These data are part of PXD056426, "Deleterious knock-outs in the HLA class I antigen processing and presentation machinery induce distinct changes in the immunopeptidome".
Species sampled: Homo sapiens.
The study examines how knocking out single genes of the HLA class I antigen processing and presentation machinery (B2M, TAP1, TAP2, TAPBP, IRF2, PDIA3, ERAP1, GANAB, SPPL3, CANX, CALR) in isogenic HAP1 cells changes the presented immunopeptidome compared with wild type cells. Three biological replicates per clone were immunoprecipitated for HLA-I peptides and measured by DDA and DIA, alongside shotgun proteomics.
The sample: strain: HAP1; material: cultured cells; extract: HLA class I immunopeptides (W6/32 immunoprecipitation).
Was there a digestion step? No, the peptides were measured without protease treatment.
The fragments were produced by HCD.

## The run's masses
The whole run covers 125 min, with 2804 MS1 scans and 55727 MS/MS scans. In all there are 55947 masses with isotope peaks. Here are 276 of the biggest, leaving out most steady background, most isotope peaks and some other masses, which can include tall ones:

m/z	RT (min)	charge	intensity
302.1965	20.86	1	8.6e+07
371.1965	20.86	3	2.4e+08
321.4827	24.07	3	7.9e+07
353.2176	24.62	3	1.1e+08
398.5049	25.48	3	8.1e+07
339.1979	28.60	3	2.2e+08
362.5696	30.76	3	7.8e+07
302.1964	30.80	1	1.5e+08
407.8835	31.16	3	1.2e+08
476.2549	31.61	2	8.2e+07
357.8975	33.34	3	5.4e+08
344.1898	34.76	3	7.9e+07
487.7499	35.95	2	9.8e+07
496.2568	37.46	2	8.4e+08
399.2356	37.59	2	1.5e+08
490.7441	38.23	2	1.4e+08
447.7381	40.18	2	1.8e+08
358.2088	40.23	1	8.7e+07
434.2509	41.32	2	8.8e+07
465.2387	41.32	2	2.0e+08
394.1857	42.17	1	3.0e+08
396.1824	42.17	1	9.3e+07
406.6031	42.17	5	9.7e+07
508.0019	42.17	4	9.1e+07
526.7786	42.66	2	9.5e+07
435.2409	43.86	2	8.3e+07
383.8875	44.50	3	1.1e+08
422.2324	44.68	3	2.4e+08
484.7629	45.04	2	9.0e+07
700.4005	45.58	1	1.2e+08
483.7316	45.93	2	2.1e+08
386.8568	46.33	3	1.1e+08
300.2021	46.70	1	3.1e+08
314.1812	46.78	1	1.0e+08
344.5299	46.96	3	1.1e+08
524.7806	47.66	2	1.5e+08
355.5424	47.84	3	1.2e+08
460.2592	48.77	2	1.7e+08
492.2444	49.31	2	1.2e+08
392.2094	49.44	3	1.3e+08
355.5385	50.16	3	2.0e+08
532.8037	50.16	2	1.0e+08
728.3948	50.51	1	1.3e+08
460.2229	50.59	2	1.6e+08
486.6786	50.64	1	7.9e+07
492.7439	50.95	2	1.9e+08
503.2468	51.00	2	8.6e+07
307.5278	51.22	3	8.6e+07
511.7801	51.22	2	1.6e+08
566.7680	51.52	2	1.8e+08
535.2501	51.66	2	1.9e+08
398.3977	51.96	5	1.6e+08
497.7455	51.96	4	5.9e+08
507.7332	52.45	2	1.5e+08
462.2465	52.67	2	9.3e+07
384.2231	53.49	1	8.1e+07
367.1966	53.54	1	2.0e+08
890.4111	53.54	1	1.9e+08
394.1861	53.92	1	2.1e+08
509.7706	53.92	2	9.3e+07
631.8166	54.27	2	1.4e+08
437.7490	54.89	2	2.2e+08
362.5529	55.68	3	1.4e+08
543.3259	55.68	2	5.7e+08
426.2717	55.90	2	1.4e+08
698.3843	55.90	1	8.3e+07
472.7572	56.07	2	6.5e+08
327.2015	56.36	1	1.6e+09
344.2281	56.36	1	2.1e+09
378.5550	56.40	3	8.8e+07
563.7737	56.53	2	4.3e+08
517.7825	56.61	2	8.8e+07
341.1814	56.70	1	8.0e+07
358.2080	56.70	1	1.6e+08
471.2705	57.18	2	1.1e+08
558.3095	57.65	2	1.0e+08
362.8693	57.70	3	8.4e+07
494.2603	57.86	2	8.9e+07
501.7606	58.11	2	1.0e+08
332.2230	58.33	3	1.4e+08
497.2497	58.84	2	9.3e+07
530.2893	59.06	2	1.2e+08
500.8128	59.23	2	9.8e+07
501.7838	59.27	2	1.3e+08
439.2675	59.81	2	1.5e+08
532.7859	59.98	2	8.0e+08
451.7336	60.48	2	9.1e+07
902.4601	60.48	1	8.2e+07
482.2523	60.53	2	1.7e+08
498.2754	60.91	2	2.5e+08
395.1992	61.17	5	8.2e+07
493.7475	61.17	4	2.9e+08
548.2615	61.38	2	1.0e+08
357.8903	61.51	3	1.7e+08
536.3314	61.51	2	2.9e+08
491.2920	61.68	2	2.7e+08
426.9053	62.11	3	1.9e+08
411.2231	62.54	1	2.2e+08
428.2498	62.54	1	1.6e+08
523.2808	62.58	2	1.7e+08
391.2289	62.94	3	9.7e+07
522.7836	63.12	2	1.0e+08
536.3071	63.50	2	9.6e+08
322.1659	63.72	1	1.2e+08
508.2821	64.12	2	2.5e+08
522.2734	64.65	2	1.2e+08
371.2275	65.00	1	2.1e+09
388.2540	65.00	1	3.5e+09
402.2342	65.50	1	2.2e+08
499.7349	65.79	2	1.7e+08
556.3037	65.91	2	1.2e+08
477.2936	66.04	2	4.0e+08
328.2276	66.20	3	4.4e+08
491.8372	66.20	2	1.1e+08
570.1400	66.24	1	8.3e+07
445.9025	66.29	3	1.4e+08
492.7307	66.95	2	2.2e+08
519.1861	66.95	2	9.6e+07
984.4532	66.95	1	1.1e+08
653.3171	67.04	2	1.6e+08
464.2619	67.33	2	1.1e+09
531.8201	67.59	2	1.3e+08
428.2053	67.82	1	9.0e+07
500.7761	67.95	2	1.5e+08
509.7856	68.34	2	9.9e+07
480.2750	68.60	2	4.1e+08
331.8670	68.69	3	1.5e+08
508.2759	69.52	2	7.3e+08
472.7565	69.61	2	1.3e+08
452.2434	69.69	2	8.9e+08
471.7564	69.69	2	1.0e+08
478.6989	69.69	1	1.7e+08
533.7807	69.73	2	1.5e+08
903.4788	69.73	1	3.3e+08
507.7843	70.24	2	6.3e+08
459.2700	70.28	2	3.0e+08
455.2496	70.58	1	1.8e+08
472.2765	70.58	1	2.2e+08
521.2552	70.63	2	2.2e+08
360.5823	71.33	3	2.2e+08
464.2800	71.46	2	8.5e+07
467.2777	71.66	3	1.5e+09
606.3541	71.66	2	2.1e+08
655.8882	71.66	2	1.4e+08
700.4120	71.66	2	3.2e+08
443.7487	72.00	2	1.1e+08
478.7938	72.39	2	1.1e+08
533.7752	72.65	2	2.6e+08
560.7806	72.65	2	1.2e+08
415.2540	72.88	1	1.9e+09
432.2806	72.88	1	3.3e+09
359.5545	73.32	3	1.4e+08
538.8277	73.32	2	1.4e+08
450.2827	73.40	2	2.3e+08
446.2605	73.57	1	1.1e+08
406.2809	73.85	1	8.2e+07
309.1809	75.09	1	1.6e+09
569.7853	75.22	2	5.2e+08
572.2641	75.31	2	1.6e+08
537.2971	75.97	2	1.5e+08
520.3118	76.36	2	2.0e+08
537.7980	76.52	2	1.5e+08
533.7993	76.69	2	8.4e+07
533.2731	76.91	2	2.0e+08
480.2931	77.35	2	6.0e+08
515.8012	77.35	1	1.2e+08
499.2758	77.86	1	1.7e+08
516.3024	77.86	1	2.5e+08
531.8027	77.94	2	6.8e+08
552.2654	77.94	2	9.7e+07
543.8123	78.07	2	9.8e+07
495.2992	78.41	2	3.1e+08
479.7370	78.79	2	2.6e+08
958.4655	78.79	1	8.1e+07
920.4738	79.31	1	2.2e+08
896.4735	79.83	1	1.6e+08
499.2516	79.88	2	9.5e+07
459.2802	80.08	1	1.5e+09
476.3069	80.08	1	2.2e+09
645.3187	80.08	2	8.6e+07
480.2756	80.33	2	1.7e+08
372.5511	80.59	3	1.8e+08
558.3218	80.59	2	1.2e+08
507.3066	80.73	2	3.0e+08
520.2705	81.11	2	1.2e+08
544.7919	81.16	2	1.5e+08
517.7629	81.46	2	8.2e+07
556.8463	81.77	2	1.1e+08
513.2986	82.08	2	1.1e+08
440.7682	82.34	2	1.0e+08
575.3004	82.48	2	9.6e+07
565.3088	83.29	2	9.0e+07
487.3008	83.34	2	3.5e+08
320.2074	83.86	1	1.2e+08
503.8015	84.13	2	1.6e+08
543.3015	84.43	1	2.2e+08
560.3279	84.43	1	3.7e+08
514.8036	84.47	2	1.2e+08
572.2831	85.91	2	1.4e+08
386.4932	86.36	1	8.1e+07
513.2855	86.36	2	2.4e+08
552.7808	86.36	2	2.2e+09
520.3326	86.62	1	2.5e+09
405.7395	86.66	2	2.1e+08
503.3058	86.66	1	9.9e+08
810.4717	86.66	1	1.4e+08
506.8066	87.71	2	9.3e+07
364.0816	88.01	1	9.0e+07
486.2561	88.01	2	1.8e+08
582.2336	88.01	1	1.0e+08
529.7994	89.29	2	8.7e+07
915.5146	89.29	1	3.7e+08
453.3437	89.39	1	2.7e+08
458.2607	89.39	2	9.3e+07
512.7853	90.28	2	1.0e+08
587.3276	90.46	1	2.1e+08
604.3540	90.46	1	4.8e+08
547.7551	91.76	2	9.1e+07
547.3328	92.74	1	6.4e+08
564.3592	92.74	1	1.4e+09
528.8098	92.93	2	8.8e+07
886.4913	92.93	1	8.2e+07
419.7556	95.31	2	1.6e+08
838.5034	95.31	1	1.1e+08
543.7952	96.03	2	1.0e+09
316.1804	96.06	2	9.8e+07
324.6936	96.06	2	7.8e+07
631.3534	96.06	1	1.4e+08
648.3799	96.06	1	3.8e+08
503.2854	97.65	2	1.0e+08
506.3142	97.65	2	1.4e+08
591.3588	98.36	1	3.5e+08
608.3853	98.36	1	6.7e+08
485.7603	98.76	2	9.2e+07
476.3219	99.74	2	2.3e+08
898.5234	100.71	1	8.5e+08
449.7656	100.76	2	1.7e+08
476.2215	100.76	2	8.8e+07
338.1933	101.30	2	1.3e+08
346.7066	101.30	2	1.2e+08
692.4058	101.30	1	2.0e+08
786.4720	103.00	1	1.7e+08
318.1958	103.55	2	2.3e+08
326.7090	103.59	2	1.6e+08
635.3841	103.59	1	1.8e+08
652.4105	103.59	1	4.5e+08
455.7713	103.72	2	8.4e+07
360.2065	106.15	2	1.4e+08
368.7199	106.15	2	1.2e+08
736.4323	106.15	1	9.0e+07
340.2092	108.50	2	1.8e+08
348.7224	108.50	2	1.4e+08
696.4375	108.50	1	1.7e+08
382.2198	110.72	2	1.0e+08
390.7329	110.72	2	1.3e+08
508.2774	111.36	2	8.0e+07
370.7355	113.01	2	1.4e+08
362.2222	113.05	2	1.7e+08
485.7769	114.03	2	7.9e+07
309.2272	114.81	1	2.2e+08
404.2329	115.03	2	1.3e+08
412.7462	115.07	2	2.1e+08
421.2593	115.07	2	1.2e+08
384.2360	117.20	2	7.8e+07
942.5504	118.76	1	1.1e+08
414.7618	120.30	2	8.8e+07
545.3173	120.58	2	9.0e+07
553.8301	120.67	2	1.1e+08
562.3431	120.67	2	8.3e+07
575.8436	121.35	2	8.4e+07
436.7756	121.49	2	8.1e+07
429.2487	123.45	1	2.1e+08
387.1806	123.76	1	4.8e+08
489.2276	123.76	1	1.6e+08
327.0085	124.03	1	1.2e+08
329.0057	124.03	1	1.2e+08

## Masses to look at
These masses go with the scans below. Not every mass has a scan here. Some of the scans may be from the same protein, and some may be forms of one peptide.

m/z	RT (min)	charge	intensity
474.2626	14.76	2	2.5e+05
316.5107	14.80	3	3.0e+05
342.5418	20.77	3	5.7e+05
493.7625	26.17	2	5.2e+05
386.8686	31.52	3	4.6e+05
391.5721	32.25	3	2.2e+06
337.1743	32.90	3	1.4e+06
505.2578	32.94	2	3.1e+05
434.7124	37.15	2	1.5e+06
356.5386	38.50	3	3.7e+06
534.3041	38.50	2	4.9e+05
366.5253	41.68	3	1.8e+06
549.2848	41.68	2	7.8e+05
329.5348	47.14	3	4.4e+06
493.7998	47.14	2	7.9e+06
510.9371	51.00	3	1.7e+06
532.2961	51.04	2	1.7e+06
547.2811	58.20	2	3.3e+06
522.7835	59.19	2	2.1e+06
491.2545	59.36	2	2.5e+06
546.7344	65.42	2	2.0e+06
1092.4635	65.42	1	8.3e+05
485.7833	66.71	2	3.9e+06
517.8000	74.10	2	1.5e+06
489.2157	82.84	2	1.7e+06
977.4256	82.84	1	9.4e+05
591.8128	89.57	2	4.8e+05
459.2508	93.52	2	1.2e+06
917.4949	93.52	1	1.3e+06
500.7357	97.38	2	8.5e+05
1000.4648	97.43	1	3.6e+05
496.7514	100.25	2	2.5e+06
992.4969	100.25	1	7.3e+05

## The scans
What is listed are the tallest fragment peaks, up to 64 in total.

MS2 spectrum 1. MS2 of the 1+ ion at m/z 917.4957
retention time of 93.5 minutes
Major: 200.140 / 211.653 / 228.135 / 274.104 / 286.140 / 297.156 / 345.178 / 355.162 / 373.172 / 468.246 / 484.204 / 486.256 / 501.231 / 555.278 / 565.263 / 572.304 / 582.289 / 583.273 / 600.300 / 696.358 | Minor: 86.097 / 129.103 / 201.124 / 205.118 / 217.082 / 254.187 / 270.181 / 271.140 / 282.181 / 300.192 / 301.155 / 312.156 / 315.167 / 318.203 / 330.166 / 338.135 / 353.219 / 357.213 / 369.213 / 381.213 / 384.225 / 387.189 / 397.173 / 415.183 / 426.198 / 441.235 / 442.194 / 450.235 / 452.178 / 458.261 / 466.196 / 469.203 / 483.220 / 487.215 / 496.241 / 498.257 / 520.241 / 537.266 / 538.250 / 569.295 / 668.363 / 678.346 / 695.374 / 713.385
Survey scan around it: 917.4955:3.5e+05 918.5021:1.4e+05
Marked peaks:
mz,ion
205.118,y2
318.203,y3
228.135,b2
315.167,b3
501.231,b5
600.300,b6
713.385,b7
300.192,y3-H2O
426.198,b4-H2O
483.220,b5-H2O
484.204,b5-NH3
582.289,b6-H2O
583.273,b6-NH3
695.374,b7-H2O
696.358,b7-NH3
200.140,a2
572.304,a6
201.124,internal LS
217.082,internal SE
270.181,internal GVL
274.104,internal SEG
286.140,internal EGV
312.156,internal LSE-H2O
330.166,internal LSE
357.213,internal GVLS
373.172,internal SEGV
387.189,internal LSEG
86.097,immonium L/I
Proposed sequence: NLSEGVLSV
Match confidence: 99%
From: Exostosin-2 (EXT2, Q93063)

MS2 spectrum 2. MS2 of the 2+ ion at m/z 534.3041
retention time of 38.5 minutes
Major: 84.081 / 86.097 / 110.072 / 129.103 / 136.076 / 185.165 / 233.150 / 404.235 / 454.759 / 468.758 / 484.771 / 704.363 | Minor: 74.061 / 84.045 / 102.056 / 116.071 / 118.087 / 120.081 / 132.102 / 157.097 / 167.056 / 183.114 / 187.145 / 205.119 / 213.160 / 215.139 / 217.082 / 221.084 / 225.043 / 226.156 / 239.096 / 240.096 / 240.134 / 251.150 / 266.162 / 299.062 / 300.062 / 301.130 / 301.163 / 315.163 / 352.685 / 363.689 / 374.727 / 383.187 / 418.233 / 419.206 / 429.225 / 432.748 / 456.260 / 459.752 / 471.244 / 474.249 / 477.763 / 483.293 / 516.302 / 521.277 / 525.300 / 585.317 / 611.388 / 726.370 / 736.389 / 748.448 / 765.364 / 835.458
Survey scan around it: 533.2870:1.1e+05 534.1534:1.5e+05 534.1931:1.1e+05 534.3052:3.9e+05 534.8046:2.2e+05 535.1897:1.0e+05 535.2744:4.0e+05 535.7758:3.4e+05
Marked peaks:
mz,ion
132.102,y1
233.150,y2
483.293,y4
611.388,y5
748.448,y6
374.727,y6++
456.260,y7++
484.771,y8++
157.097,b2
585.317,b5
835.458,b7
418.233,b7++
468.758,b8++
215.139,y2-H2O
704.363,b6-H2O
352.685,b6-H2O++
459.752,b8-H2O++
129.103,a2
525.300,parent-H2O++
251.150,internal HI
266.162,internal HK
301.130,internal YH
429.225,internal YHK
516.302,internal HKHI
74.061,immonium T
84.081,immonium K-NH3
86.097,immonium L/I
110.072,immonium H
136.076,immonium Y
Proposed sequence: VGYHKHITL
Match confidence: 99%
From: BOS complex subunit NOMO1 (NOMO1, Q15155) (or a close relative)

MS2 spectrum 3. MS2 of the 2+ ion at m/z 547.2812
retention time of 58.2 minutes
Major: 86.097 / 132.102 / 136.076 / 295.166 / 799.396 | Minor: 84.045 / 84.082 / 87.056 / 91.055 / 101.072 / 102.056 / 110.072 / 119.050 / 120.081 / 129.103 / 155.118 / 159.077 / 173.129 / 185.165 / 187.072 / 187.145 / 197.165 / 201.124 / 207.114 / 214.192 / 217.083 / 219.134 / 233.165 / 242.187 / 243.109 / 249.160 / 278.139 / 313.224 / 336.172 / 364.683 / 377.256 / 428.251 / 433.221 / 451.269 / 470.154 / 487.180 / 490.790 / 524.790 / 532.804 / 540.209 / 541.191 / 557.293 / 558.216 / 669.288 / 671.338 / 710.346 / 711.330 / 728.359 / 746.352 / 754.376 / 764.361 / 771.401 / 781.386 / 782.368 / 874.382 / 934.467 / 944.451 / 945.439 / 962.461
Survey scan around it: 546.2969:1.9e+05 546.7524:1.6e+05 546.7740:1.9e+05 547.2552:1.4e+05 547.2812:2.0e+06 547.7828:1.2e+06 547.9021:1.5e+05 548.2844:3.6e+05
Marked peaks:
mz,ion
132.102,y1
295.166,y2
242.187,b2
313.224,b3
428.251,b4
557.293,b5
671.338,b6
336.172,b6++
728.359,b7
364.683,b7++
799.396,b8
962.461,b9
710.346,b7-H2O
711.330,b7-NH3
781.386,b8-H2O
782.368,b8-NH3
944.451,b9-H2O
945.439,b9-NH3
214.192,a2
771.401,a8
934.467,a9
159.077,internal AD-CO
187.072,internal AD
243.109,internal NGA
84.045,immonium E-H2O
84.082,immonium K-NH3
86.097,immonium L/I
87.056,immonium N
102.056,immonium E
136.076,immonium Y
Proposed sequence: KIADENGAYL
Match confidence: 99%
From: Serine hydroxymethyltransferase, cytosolic (SHMT1, P34896)

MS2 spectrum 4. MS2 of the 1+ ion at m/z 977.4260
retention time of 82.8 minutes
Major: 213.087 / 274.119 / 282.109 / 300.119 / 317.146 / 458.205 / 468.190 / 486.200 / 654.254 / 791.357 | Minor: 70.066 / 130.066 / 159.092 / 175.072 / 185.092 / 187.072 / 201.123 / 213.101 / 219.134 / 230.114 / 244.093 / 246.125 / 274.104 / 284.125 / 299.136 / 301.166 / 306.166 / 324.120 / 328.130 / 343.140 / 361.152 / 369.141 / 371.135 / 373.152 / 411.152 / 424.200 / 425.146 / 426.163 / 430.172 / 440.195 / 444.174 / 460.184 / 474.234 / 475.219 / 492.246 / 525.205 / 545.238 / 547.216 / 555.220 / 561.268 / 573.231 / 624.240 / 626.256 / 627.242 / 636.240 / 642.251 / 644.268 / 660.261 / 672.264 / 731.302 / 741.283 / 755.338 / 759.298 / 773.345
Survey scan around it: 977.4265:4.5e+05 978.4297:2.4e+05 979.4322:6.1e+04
Marked peaks:
mz,ion
219.134,y2
306.166,y3
492.246,y4
791.357,y7
187.072,b2
284.125,b3
672.264,b6
759.298,b7
201.123,y2-H2O
474.234,y4-H2O
561.268,y5-H2O
773.345,y7-H2O
654.254,b6-H2O
741.283,b7-H2O
644.268,a6
731.302,a7
282.109,internal PDS-H2O
300.119,internal PDS
343.140,internal SWS-H2O
361.152,internal SWS
486.200,internal PDSW
573.231,internal PDSWS
660.261,internal PDSWSS
70.066,immonium P
159.092,immonium W
Proposed sequence: GEPDSWSSL
Match confidence: 99%
From: A-kinase anchor protein 13 (AKAP13, Q12802)

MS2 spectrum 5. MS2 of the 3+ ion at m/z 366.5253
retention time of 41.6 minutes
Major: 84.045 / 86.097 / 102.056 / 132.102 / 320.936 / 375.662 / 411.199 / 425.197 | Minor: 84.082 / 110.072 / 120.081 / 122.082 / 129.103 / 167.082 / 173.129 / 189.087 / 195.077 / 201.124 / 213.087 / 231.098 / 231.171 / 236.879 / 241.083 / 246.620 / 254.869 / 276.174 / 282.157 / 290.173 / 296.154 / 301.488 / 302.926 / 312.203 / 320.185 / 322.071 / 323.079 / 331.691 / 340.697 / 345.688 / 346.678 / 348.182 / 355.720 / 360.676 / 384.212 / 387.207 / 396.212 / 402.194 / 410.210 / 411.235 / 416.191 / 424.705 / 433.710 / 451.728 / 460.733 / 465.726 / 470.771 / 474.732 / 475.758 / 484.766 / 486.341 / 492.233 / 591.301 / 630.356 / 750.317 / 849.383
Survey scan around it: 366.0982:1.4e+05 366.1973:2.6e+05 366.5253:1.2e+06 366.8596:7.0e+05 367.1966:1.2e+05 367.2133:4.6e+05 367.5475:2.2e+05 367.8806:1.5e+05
Marked peaks:
mz,ion
132.102,y1
231.171,y2
486.341,y4
312.203,y5++
355.720,y6++
484.766,y8++
411.235,y7-H2O++
475.758,y8-H2O++
241.083,b2-H2O
750.317,b6-H2O
375.662,b6-H2O++
849.383,b7-H2O
425.197,b7-H2O++
474.732,b8-H2O++
102.056,a1
231.098,a2
84.045,immonium E-H2O
86.097,immonium L/I
110.072,immonium H
Proposed sequence: EEESHRVVL
Match confidence: 99%
From: LysM and putative peptidoglycan-binding domain-containing protein 4 (LYSMD4, Q5XG99)

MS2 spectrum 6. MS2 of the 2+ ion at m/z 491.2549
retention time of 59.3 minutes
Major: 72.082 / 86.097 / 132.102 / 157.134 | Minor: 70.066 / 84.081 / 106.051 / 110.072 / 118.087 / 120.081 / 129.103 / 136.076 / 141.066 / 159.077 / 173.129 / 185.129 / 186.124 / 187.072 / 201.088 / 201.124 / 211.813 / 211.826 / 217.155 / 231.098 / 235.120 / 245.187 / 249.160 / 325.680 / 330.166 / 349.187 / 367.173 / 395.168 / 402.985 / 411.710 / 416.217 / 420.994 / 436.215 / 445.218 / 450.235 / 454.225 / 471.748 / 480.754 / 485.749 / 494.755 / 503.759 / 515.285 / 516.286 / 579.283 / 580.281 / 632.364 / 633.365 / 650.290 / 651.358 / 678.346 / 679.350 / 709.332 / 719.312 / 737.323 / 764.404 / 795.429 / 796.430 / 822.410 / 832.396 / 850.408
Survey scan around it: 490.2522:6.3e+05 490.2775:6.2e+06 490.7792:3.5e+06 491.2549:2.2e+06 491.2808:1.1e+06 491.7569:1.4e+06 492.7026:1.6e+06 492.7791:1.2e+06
Marked peaks:
mz,ion
132.102,y1
245.187,y2
187.072,b2
395.168,b4
650.290,b7
737.323,b8
850.408,b9
719.312,b8-H2O
832.396,b9-H2O
159.077,a2
367.173,a4
709.332,a8
822.410,a9
173.129,internal SL-CO
201.088,internal EA
201.124,internal SL
235.120,internal HP
70.066,immonium P
86.097,immonium L/I
110.072,immonium H
Proposed sequence: GEAHPSASLI
Match confidence: 90%
From: Transmembrane protein 209 (TMEM209, Q96SK2)

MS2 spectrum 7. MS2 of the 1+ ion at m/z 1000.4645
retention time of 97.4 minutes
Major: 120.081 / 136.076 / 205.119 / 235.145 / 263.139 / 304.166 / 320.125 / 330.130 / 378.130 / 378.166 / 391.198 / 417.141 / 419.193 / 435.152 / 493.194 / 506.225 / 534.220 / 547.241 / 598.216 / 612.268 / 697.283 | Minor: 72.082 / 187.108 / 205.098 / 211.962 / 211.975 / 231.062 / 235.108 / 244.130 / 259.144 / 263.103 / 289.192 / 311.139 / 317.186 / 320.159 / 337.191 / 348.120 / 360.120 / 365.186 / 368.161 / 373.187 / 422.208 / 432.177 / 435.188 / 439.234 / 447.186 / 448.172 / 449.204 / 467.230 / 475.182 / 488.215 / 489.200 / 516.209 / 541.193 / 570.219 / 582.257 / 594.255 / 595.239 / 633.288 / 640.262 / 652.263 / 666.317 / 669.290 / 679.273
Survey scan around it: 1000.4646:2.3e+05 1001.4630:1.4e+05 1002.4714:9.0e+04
Marked peaks:
mz,ion
205.119,y2
263.139,b2
378.166,b3
493.194,b4
640.262,b5
697.283,b6
187.108,y2-H2O
475.182,b4-H2O
679.273,b6-H2O
235.145,a2
612.268,a5
669.290,a6
244.130,internal GVS
304.166,internal FGV
320.125,internal DFG
330.130,internal VDD
378.130,internal DDF
391.198,internal FGVS
419.193,internal DFGV
435.152,internal DDFG
72.082,immonium V
120.081,immonium F
136.076,immonium Y
Proposed sequence: YVDDFGVSV
Match confidence: 99%
From: Exostosin-2 (EXT2, Q93063)

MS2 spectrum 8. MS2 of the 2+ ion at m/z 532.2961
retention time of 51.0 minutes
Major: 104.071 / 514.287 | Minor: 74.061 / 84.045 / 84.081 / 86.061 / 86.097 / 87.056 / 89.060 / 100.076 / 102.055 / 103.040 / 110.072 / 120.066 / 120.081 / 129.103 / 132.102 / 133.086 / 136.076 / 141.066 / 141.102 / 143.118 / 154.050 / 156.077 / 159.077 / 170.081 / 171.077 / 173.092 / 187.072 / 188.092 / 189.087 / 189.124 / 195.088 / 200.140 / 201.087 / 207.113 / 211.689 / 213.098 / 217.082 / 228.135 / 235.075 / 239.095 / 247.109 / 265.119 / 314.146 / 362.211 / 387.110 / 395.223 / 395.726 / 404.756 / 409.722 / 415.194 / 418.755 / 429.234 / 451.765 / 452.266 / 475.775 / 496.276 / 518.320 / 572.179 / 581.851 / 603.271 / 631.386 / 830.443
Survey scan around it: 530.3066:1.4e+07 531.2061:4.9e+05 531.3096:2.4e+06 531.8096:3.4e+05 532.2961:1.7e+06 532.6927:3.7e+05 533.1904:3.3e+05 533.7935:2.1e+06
Marked peaks: -
Proposed sequence: no peptide assigned

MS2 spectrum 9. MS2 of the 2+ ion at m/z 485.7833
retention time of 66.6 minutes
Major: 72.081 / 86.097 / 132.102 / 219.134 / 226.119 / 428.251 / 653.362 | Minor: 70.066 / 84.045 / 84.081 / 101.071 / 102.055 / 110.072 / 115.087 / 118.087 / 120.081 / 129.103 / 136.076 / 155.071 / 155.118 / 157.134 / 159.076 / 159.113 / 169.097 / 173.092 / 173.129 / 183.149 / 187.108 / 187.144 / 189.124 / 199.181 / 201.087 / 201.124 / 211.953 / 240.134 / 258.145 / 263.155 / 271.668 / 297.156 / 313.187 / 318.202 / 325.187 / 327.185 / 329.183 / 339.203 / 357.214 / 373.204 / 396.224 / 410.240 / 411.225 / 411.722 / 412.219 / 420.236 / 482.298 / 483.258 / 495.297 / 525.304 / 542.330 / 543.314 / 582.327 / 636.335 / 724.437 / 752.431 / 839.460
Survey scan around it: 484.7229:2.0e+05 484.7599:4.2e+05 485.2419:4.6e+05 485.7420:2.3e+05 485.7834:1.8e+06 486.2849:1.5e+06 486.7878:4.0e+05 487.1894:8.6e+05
Marked peaks:
mz,ion
132.102,y1
219.134,y2
318.202,y3
543.314,y5
258.145,b2
357.214,b3
428.251,b4
525.304,b5
263.155,b5++
653.362,b6
327.185,b6++
752.431,b7
839.460,b8
420.236,b8++
201.124,y2-H2O
240.134,b2-H2O
339.203,b3-H2O
410.240,b4-H2O
411.225,b4-NH3
636.335,b6-NH3
411.722,b8-NH3++
724.437,a7
159.113,internal VS-CO
169.097,internal AP
187.108,internal VS
226.119,internal PQ
297.156,internal APQ
325.187,internal PQV
396.224,internal VAPQ
412.219,internal PQVS
70.066,immonium P
72.081,immonium V
84.045,immonium E-H2O
84.081,immonium K-NH3
86.097,immonium L/I
101.071,immonium Q
102.055,immonium E
Proposed sequence: KEVAPQVSL
Match confidence: 99%
From: A-kinase anchor protein 13 (AKAP13, Q12802)

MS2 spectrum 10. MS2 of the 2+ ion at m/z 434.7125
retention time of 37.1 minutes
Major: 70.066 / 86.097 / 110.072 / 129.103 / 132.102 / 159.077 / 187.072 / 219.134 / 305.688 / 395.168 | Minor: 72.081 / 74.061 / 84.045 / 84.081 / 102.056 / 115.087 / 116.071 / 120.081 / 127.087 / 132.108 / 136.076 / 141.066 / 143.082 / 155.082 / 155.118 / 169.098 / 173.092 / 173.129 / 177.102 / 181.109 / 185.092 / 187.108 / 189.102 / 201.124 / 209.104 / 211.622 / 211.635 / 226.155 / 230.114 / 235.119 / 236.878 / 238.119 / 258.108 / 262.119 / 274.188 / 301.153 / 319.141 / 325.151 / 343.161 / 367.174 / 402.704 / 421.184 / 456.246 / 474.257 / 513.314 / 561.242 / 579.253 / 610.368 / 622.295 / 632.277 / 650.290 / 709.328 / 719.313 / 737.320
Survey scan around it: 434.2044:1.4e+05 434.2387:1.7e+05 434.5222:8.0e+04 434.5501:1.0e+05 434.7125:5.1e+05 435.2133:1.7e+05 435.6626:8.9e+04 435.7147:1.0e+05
Against scan 6, the neutral mass is about 113.08 Da lighter. Shared peaks include that scan's b2, b4, b7, b8 and y1.
Marked peaks:
mz,ion
132.102,y1
219.134,y2
474.257,y5
187.072,b2
258.108,b3
395.168,b4
579.253,b6
650.290,b7
737.320,b8
201.124,y2-H2O
456.246,y5-H2O
561.242,b6-H2O
632.277,b7-H2O
719.313,b8-H2O
159.077,a2
230.114,a3
367.174,a4
622.295,a7
709.328,a8
181.109,internal AH-CO
185.092,internal PS
209.104,internal AH
235.119,internal HP
343.161,internal PSAS
70.066,immonium P
84.045,immonium E-H2O
86.097,immonium L/I
102.056,immonium E
110.072,immonium H
Proposed sequence: GEAHPSASL
Match confidence: 99%
From: Transmembrane protein 209 (TMEM209, Q96SK2)

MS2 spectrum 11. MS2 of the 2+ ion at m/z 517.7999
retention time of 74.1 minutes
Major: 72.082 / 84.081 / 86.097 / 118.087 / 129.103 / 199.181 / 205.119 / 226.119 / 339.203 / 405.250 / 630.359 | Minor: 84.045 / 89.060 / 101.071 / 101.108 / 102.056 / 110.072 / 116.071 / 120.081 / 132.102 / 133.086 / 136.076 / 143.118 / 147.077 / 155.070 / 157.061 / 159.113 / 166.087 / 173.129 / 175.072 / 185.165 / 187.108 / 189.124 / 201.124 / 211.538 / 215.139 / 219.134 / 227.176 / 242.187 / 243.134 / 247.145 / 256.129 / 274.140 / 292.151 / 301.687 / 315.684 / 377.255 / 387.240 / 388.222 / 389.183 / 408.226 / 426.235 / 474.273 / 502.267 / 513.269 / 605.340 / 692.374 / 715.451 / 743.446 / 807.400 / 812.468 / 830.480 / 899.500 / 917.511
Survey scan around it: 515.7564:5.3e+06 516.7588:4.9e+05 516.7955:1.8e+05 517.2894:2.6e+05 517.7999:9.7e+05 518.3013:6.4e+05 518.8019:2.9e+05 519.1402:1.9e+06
Marked peaks:
mz,ion
118.087,y1
205.119,y2
292.151,y3
242.187,b2
405.250,b3
630.359,b5
315.684,b5++
743.446,b6
830.480,b7
917.511,b8
187.108,y2-H2O
274.140,y3-H2O
387.240,b3-H2O
388.222,b3-NH3
812.468,b7-H2O
899.500,b8-H2O
101.108,a1
377.255,a3
715.451,a6
147.077,internal SS-CO
157.061,internal SS-H2O
173.129,internal LS-CO
175.072,internal SS
201.124,internal LS
226.119,internal PQ
339.203,internal PQL
389.183,internal YPQ
426.235,internal PQLS
502.267,internal LYPQ
513.269,internal PQLSS
72.082,immonium V
84.045,immonium Q-NH3
84.081,immonium K-NH3
86.097,immonium L/I
101.071,immonium Q
136.076,immonium Y
Proposed sequence: KLYPQLSSV
Match confidence: 99%
From: DENN domain-containing protein 4C (DENND4C, Q5VZ89)

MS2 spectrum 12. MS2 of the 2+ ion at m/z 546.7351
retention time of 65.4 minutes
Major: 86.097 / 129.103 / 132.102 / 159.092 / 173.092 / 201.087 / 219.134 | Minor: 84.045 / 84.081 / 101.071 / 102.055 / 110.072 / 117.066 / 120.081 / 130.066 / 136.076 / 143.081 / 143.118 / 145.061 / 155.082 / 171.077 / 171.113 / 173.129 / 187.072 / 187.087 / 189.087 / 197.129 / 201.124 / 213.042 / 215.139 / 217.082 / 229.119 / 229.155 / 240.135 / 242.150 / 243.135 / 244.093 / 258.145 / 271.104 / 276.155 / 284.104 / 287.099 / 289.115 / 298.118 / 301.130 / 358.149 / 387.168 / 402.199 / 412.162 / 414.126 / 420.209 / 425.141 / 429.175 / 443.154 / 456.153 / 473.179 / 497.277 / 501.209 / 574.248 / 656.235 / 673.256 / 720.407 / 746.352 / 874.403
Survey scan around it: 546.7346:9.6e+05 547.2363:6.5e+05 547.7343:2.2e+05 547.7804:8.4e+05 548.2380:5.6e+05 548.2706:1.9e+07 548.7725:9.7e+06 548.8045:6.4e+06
Marked peaks:
mz,ion
132.102,y1
219.134,y2
276.155,y3
420.209,y5
201.087,b2
387.168,b3
501.209,b4
673.256,b6
201.124,y2-H2O
258.145,y3-H2O
402.199,y5-H2O
574.248,y7-H2O
656.235,b6-NH3
173.092,a2
117.066,internal GS-CO
145.061,internal GS
287.099,internal NGD
289.115,internal GSGS
301.130,internal WN
358.149,internal WNG
473.179,internal WNGD
84.045,immonium E-H2O
86.097,immonium L/I
102.055,immonium E
159.092,immonium W
Proposed sequence: AEWNGDGSGSL
Match confidence: 99%
From: Kinesin light chain 2 (KLC2, Q9H0B6)

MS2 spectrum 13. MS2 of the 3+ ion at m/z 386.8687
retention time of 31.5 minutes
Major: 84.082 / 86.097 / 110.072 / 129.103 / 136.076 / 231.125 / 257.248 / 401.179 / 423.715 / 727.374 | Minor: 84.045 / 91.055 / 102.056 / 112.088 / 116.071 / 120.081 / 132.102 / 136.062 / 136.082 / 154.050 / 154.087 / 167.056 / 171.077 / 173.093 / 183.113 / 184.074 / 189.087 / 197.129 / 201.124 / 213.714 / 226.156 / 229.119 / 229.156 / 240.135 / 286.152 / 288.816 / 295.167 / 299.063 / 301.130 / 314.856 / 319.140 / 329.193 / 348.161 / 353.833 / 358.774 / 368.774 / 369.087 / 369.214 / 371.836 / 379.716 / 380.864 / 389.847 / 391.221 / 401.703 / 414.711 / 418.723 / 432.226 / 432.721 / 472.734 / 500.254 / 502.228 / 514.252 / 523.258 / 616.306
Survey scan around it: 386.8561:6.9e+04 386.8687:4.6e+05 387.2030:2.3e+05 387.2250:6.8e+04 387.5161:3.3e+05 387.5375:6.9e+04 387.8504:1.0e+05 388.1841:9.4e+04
Marked peaks:
mz,ion
132.102,y1
295.167,y2
432.226,y3
329.193,y5++
379.716,y6++
286.152,b2
401.179,b3
502.228,b4
727.374,b6
432.721,b7++
514.252,b8++
423.715,b7-H2O++
380.864,parent-H2O+++
226.156,internal PK
301.130,internal HY
84.045,immonium E-H2O
84.082,immonium K-NH3
86.097,immonium L/I
102.056,immonium E
110.072,immonium H
112.088,immonium R-NH3
136.076,immonium Y
Proposed sequence: REDTPKHYL
Match confidence: 99%
From: Protocadherin alpha-3 (PCDHA3, Q9Y5H8)

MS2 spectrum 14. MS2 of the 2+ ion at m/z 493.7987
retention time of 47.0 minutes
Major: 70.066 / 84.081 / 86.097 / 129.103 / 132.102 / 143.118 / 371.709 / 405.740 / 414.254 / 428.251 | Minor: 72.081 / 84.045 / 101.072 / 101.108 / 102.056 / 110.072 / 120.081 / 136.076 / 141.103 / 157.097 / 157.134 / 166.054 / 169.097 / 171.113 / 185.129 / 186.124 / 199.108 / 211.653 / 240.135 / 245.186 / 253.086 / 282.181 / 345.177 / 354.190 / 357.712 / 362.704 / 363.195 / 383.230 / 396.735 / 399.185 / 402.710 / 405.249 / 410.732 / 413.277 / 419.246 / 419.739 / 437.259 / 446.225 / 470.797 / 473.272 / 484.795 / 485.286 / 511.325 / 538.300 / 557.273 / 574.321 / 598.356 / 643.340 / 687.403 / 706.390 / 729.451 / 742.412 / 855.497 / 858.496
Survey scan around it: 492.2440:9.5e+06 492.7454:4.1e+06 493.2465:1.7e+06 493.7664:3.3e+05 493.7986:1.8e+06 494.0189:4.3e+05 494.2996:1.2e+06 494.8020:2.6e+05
Marked peaks:
mz,ion
132.102,y1
245.186,y2
413.277,y4
729.451,y7
858.496,y8
345.177,b3
473.272,b4
574.321,b5
742.412,b7
371.709,b7++
855.497,b8
428.251,b8++
240.135,b2-H2O
362.704,b7-H2O++
363.195,b7-NH3++
419.246,b8-H2O++
419.739,b8-NH3++
101.108,a1
484.795,parent-H2O++
485.286,parent-NH3++
141.103,internal PA-CO
157.134,internal AI-CO
169.097,internal PA
171.113,internal TP-CO
185.129,internal AI
199.108,internal TP
282.181,internal PAI
383.230,internal TPAI
446.225,internal ESKT
70.066,immonium P
84.045,immonium E-H2O
84.081,immonium K-NH3
86.097,immonium L/I
102.056,immonium E
Proposed sequence: KESKTPAIL
Match confidence: 99%
From: Catenin delta-1 (CTNND1, O60716)

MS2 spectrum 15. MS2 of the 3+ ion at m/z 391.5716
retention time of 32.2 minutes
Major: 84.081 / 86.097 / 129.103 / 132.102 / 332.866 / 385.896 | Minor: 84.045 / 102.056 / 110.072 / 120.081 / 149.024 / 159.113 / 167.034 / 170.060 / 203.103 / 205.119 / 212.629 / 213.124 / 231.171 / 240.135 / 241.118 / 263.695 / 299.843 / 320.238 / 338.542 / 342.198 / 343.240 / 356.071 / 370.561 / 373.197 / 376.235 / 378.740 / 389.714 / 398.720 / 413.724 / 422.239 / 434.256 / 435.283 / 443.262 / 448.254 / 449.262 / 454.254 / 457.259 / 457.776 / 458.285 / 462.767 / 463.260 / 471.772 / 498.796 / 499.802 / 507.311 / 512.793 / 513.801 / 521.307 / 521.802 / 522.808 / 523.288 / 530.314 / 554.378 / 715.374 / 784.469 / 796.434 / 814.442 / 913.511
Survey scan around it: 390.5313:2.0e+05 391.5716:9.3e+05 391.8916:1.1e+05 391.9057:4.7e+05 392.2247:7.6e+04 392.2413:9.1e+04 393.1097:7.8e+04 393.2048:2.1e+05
Marked peaks:
mz,ion
132.102,y1
231.171,y2
343.240,y6++
458.285,y8++
522.808,y9++
715.374,b6
422.239,b7++
471.772,b8++
521.307,b9++
513.801,y9-H2O++
240.135,b2-H2O
241.118,b2-NH3
413.724,b7-NH3++
462.767,b8-H2O++
463.260,b8-NH3++
512.793,b9-NH3++
385.896,parent-NH3+++
84.045,immonium E-H2O
84.081,immonium K-NH3
86.097,immonium L/I
102.056,immonium E
Proposed sequence: KETEARKVVL
Match confidence: 99%
From: Transmembrane protein 209 (TMEM209, Q96SK2)

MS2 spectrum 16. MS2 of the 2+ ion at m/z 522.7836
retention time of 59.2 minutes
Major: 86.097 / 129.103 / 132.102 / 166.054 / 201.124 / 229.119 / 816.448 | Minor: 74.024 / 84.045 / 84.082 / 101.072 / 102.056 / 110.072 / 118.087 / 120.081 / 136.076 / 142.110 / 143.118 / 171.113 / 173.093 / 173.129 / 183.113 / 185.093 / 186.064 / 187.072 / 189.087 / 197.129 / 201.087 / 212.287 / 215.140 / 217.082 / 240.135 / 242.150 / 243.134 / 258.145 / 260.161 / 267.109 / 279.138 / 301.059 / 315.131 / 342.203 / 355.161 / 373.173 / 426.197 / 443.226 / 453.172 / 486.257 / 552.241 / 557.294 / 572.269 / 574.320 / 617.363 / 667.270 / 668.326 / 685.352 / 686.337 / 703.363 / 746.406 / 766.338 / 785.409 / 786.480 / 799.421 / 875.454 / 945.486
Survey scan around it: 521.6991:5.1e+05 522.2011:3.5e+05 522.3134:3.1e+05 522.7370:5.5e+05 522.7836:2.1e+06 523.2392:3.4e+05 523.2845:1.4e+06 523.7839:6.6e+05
Marked peaks:
mz,ion
132.102,y1
260.161,y2
574.320,y5
703.363,y6
816.448,y7
945.486,y8
229.119,b2
342.203,b3
785.409,b7
242.150,y2-H2O
243.134,y2-NH3
557.294,y5-NH3
685.352,y6-H2O
686.337,y6-NH3
799.421,y7-NH3
201.124,a2
187.072,internal DA
240.135,internal EK-H2O
258.145,internal EK
315.131,internal DAQ
355.161,internal EKD-H2O
373.173,internal EKD
443.226,internal KDAQ
486.257,internal IEKD
84.045,immonium E-H2O
84.082,immonium K-NH3
86.097,immonium L/I
101.072,immonium Q
102.056,immonium E
Proposed sequence: VEIEKDAQL
Match confidence: 99%
From: SUMO-specific isopeptidase USPL1 (USPL1, Q5W0Q7)

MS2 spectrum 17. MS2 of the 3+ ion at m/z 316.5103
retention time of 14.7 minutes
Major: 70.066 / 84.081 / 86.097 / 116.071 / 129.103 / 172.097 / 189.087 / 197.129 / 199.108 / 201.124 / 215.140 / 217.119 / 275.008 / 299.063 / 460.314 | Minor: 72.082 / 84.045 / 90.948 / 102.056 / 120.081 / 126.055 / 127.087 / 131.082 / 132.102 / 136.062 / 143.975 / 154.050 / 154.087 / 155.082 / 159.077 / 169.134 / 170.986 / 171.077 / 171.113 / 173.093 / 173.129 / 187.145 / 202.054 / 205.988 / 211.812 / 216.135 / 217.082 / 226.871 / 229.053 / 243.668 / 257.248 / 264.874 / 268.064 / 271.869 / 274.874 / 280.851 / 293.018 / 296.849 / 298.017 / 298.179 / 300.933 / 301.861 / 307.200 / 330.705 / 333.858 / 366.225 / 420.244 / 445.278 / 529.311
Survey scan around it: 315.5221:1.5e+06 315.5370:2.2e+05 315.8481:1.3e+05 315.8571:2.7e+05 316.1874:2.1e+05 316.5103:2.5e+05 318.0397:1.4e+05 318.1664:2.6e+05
Marked peaks:
mz,ion
132.102,y1
445.278,y4
330.705,y6++
366.225,y7++
217.082,b2
189.087,a2
84.045,immonium E-H2O
84.081,immonium K-NH3
86.097,immonium L/I
102.056,immonium E
Proposed sequence: SEASKNAKL
Match confidence: 90%
From: WD repeat and FYVE domain-containing protein 3 (WDFY3, Q8IZQ1)

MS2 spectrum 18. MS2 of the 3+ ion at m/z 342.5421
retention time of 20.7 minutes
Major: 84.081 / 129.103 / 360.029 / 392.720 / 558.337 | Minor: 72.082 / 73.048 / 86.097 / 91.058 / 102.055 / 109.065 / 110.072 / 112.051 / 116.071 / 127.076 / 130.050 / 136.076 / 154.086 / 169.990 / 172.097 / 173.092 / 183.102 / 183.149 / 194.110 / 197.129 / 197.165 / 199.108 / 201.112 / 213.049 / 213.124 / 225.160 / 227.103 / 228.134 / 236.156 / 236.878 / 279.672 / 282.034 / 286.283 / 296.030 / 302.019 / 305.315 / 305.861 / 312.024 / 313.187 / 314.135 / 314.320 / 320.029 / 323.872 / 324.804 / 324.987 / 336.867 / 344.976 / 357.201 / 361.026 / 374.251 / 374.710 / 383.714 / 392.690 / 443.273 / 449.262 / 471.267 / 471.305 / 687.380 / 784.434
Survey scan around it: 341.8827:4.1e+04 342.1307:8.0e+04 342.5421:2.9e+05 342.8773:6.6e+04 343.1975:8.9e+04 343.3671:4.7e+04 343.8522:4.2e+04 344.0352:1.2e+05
Marked peaks:
mz,ion
374.251,y3
471.305,y4
236.156,y4++
558.337,y5
279.672,y5++
687.380,y6
784.434,y7
392.720,y7++
449.262,y8++
383.714,y7-H2O++
225.160,b2-NH3
336.867,parent-NH3+++
313.187,internal SPK
314.135,internal PES
84.081,immonium K-NH3
86.097,immonium L/I
102.055,immonium E
Proposed sequence: KLPESPKRA
Match confidence: 99%
From: Nucleolar transcription factor 1 (UBTF, P17480)

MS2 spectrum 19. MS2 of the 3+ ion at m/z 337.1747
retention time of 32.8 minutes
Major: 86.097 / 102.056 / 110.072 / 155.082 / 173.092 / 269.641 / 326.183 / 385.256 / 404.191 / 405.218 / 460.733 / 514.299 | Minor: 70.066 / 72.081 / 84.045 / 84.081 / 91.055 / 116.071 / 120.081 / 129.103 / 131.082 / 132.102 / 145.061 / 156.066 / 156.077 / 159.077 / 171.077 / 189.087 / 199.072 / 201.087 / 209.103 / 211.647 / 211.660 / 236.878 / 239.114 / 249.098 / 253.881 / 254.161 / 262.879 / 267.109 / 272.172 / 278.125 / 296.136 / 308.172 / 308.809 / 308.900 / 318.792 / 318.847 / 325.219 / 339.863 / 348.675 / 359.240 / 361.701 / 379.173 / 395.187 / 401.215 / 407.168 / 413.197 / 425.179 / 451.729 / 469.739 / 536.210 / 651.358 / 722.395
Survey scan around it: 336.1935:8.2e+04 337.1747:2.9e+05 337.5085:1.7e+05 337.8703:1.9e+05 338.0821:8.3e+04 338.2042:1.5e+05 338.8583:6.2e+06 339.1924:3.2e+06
Marked peaks:
mz,ion
132.102,y1
385.256,y3
514.299,y4
651.358,y5
326.183,y5++
722.395,y6
361.701,y6++
405.218,y7++
469.739,y8++
201.087,b2
460.733,y8-H2O++
173.092,a2
131.082,internal SA-CO
159.077,internal SA
209.103,internal AH
239.114,internal HE-CO
249.098,internal HE-H2O
254.161,internal PR
267.109,internal HE
278.125,internal SAH-H2O
296.136,internal SAH
425.179,internal ESAH
70.066,immonium P
84.045,immonium E-H2O
86.097,immonium L/I
102.056,immonium E
110.072,immonium H
Proposed sequence: AESAHEPRL
Match confidence: 99%
From: A-kinase anchor protein 12 (AKAP12, Q02952)

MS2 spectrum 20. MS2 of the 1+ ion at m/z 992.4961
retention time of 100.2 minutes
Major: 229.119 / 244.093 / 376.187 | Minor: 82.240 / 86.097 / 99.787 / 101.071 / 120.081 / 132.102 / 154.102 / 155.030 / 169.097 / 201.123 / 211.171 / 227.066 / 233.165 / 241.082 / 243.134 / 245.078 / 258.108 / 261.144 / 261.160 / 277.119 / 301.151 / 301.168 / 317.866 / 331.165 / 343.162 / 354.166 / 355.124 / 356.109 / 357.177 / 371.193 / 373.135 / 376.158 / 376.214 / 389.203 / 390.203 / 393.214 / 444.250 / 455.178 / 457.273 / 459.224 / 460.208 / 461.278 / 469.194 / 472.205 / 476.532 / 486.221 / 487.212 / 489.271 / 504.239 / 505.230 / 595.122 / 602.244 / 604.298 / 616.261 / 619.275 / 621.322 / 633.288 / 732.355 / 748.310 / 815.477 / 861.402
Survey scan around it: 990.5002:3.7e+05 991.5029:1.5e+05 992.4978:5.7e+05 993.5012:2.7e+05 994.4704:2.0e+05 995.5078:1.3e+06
Marked peaks:
mz,ion
132.102,y1
261.144,y2
389.203,y3
229.119,b2
376.187,b3
489.271,b4
604.298,b5
732.355,b6
861.402,b7
243.134,y2-H2O
371.193,y3-H2O
486.221,y4-H2O
201.123,a2
461.278,a4
233.165,internal FI-CO
244.093,internal DQ
258.108,internal QE
261.160,internal FI
277.119,internal EF
355.124,internal DQE-H2O
357.177,internal IDQ
373.135,internal DQE
390.203,internal EFI
505.230,internal EFID
86.097,immonium L/I
101.071,immonium Q
120.081,immonium F
Proposed sequence: VEFIDQEL
Match confidence: 99%
From: 26S proteasome non-ATPase regulatory subunit 6 (PSMD6, Q15008)

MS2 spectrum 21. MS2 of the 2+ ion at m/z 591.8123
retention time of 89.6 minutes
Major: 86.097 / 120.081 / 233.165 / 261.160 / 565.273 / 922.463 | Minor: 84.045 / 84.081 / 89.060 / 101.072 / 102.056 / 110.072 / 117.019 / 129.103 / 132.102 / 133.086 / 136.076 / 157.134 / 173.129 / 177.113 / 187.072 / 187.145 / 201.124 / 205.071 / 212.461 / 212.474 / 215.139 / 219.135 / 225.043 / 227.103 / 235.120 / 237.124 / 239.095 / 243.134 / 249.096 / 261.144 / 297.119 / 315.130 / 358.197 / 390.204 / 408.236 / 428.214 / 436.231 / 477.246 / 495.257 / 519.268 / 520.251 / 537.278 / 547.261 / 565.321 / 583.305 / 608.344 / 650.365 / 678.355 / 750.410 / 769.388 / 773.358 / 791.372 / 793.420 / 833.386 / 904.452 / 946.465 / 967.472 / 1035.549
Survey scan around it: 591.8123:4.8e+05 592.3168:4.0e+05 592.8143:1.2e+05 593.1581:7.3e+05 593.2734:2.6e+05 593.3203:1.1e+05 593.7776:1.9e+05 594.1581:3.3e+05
Marked peaks:
mz,ion
132.102,y1
261.144,y2
358.197,y3
495.257,y4
608.344,y5
793.420,y7
1035.549,y9
261.160,b2
390.204,b3
243.134,y2-H2O
477.246,y4-H2O
233.165,a2
187.072,internal EG
227.103,internal PE
235.120,internal HP
297.119,internal EGQ-H2O
315.130,internal EGQ
428.214,internal LEGQ
436.231,internal GQIH
84.045,immonium E-H2O
86.097,immonium L/I
101.072,immonium Q
102.056,immonium E
110.072,immonium H
120.081,immonium F
Proposed sequence: FLEGQIHPEL
Match confidence: 99%
From: BOS complex subunit NOMO1 (NOMO1, Q15155) (or a close relative)

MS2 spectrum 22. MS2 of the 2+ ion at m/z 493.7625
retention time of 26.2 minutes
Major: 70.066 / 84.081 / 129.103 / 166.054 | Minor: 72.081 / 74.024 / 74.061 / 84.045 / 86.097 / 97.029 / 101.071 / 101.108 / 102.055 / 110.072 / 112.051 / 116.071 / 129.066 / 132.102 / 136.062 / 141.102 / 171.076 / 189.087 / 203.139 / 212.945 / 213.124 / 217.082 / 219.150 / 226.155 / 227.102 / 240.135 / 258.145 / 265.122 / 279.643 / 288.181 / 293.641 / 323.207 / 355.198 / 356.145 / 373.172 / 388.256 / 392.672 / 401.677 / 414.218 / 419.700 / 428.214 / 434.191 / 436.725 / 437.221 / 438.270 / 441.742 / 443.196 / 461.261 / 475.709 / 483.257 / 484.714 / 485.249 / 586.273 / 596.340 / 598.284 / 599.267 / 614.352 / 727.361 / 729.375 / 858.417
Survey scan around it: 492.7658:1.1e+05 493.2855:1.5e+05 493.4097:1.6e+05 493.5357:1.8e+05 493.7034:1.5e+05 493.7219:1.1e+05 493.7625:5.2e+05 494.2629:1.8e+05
Marked peaks:
mz,ion
132.102,y1
203.139,y2
388.256,y4
614.352,y6
729.375,y7
858.417,y8
258.145,b2
373.172,b3
599.267,b5
727.361,b6
428.214,b8++
596.340,y6-H2O
240.135,b2-H2O
356.145,b3-NH3
227.102,b4-NH3++
419.700,b8-NH3++
101.108,a1
485.249,parent-NH3++
355.198,internal PEK
483.257,internal PEKGA
70.066,immonium P
84.045,immonium E-H2O
84.081,immonium K-NH3
86.097,immonium L/I
102.055,immonium E
Proposed sequence: KEDPEKGAL
Match confidence: 99%
From: A-kinase anchor protein 8-like (AKAP8L, Q9ULX6)

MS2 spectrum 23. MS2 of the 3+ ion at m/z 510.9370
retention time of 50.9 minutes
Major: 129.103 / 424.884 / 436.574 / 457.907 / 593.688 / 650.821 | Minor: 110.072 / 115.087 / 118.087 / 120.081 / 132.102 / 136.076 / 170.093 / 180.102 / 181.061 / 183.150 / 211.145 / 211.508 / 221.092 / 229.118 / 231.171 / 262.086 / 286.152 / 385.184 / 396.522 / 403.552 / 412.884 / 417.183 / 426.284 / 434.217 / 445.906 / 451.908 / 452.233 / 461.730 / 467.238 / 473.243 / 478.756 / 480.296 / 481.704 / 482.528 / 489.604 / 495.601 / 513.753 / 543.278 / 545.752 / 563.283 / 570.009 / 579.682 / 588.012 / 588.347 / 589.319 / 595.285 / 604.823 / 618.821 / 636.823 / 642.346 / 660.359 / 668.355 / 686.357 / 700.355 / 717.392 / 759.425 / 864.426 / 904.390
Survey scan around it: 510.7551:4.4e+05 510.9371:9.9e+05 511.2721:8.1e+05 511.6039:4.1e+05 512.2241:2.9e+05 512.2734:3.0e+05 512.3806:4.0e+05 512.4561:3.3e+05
Marked peaks:
mz,ion
132.102,y1
231.171,y2
286.152,b2
417.183,b6++
481.704,b7++
545.752,b8++
650.821,b10++
700.355,b11++
489.604,parent-CH4SO+++
Proposed sequence: REM(ox)REDEKPLVL
Match confidence: 90%
From: Probable N-acetyltransferase 14 (NAT14, Q8WUY8)

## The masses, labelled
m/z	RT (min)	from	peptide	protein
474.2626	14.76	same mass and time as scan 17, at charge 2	SEASKNAKL	WDFY3
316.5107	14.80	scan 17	SEASKNAKL	WDFY3
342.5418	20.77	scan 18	KLPESPKRA	UBTF
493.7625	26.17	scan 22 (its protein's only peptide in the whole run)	KEDPEKGAL	AKAP8L (rests on one peptide)
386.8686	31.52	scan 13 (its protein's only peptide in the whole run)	REDTPKHYL	PCDHA3 (rests on one peptide)
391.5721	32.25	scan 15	KETEARKVVL	TMEM209
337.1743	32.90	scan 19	AESAHEPRL	AKAP12
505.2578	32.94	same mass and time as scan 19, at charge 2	AESAHEPRL	AKAP12
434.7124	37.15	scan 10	GEAHPSASL	TMEM209
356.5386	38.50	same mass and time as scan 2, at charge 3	VGYHKHITL	NOMO1 (or a close relative)
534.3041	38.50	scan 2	VGYHKHITL	NOMO1 (or a close relative)
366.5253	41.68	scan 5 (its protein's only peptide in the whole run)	EEESHRVVL	LYSMD4 (rests on one peptide)
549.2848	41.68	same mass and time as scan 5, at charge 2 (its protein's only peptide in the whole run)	EEESHRVVL	LYSMD4 (rests on one peptide)
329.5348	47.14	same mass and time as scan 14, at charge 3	KESKTPAIL	CTNND1
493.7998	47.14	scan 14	KESKTPAIL	CTNND1
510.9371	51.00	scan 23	REM(ox)REDEKPLVL	NAT14
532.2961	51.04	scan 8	unassigned	-
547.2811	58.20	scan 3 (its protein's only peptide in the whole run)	KIADENGAYL	SHMT1 (rests on one peptide)
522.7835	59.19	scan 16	VEIEKDAQL	USPL1
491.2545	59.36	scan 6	GEAHPSASLI	TMEM209
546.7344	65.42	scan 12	AEWNGDGSGSL	KLC2
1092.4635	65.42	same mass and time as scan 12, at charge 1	AEWNGDGSGSL	KLC2
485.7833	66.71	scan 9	KEVAPQVSL	AKAP13
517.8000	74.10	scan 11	KLYPQLSSV	DENND4C
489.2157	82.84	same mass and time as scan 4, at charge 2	GEPDSWSSL	AKAP13
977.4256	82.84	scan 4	GEPDSWSSL	AKAP13
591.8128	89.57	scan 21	FLEGQIHPEL	NOMO1 (or a close relative)
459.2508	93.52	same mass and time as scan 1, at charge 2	NLSEGVLSV	EXT2
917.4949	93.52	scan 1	NLSEGVLSV	EXT2
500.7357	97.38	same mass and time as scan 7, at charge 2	YVDDFGVSV	EXT2
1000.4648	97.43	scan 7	YVDDFGVSV	EXT2
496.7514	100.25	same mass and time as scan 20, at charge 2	VEFIDQEL	PSMD6
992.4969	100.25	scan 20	VEFIDQEL	PSMD6

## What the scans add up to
- Scans 1 and 7: 2 peptides of Exostosin-2 (EXT2, Q93063). These scans cover residues 114-122 and 288-296 of its 718 residues.
- Scans 2 and 21: 2 peptides of BOS complex subunit NOMO1 (NOMO1, Q15155). These scans cover residues 802-811 and 1135-1143 of its 1222 residues. Each could also come from a close relative.
- Scans 4 and 9: 2 peptides of A-kinase anchor protein 13 (AKAP13, Q12802). These scans cover residues 225-233 and 999-1007 of its 2813 residues.
- Scans 6, 10 and 15: 3 peptides of Transmembrane protein 209 (TMEM209, Q96SK2). These scans cover residues 4-13 and 21-30 of its 561 residues.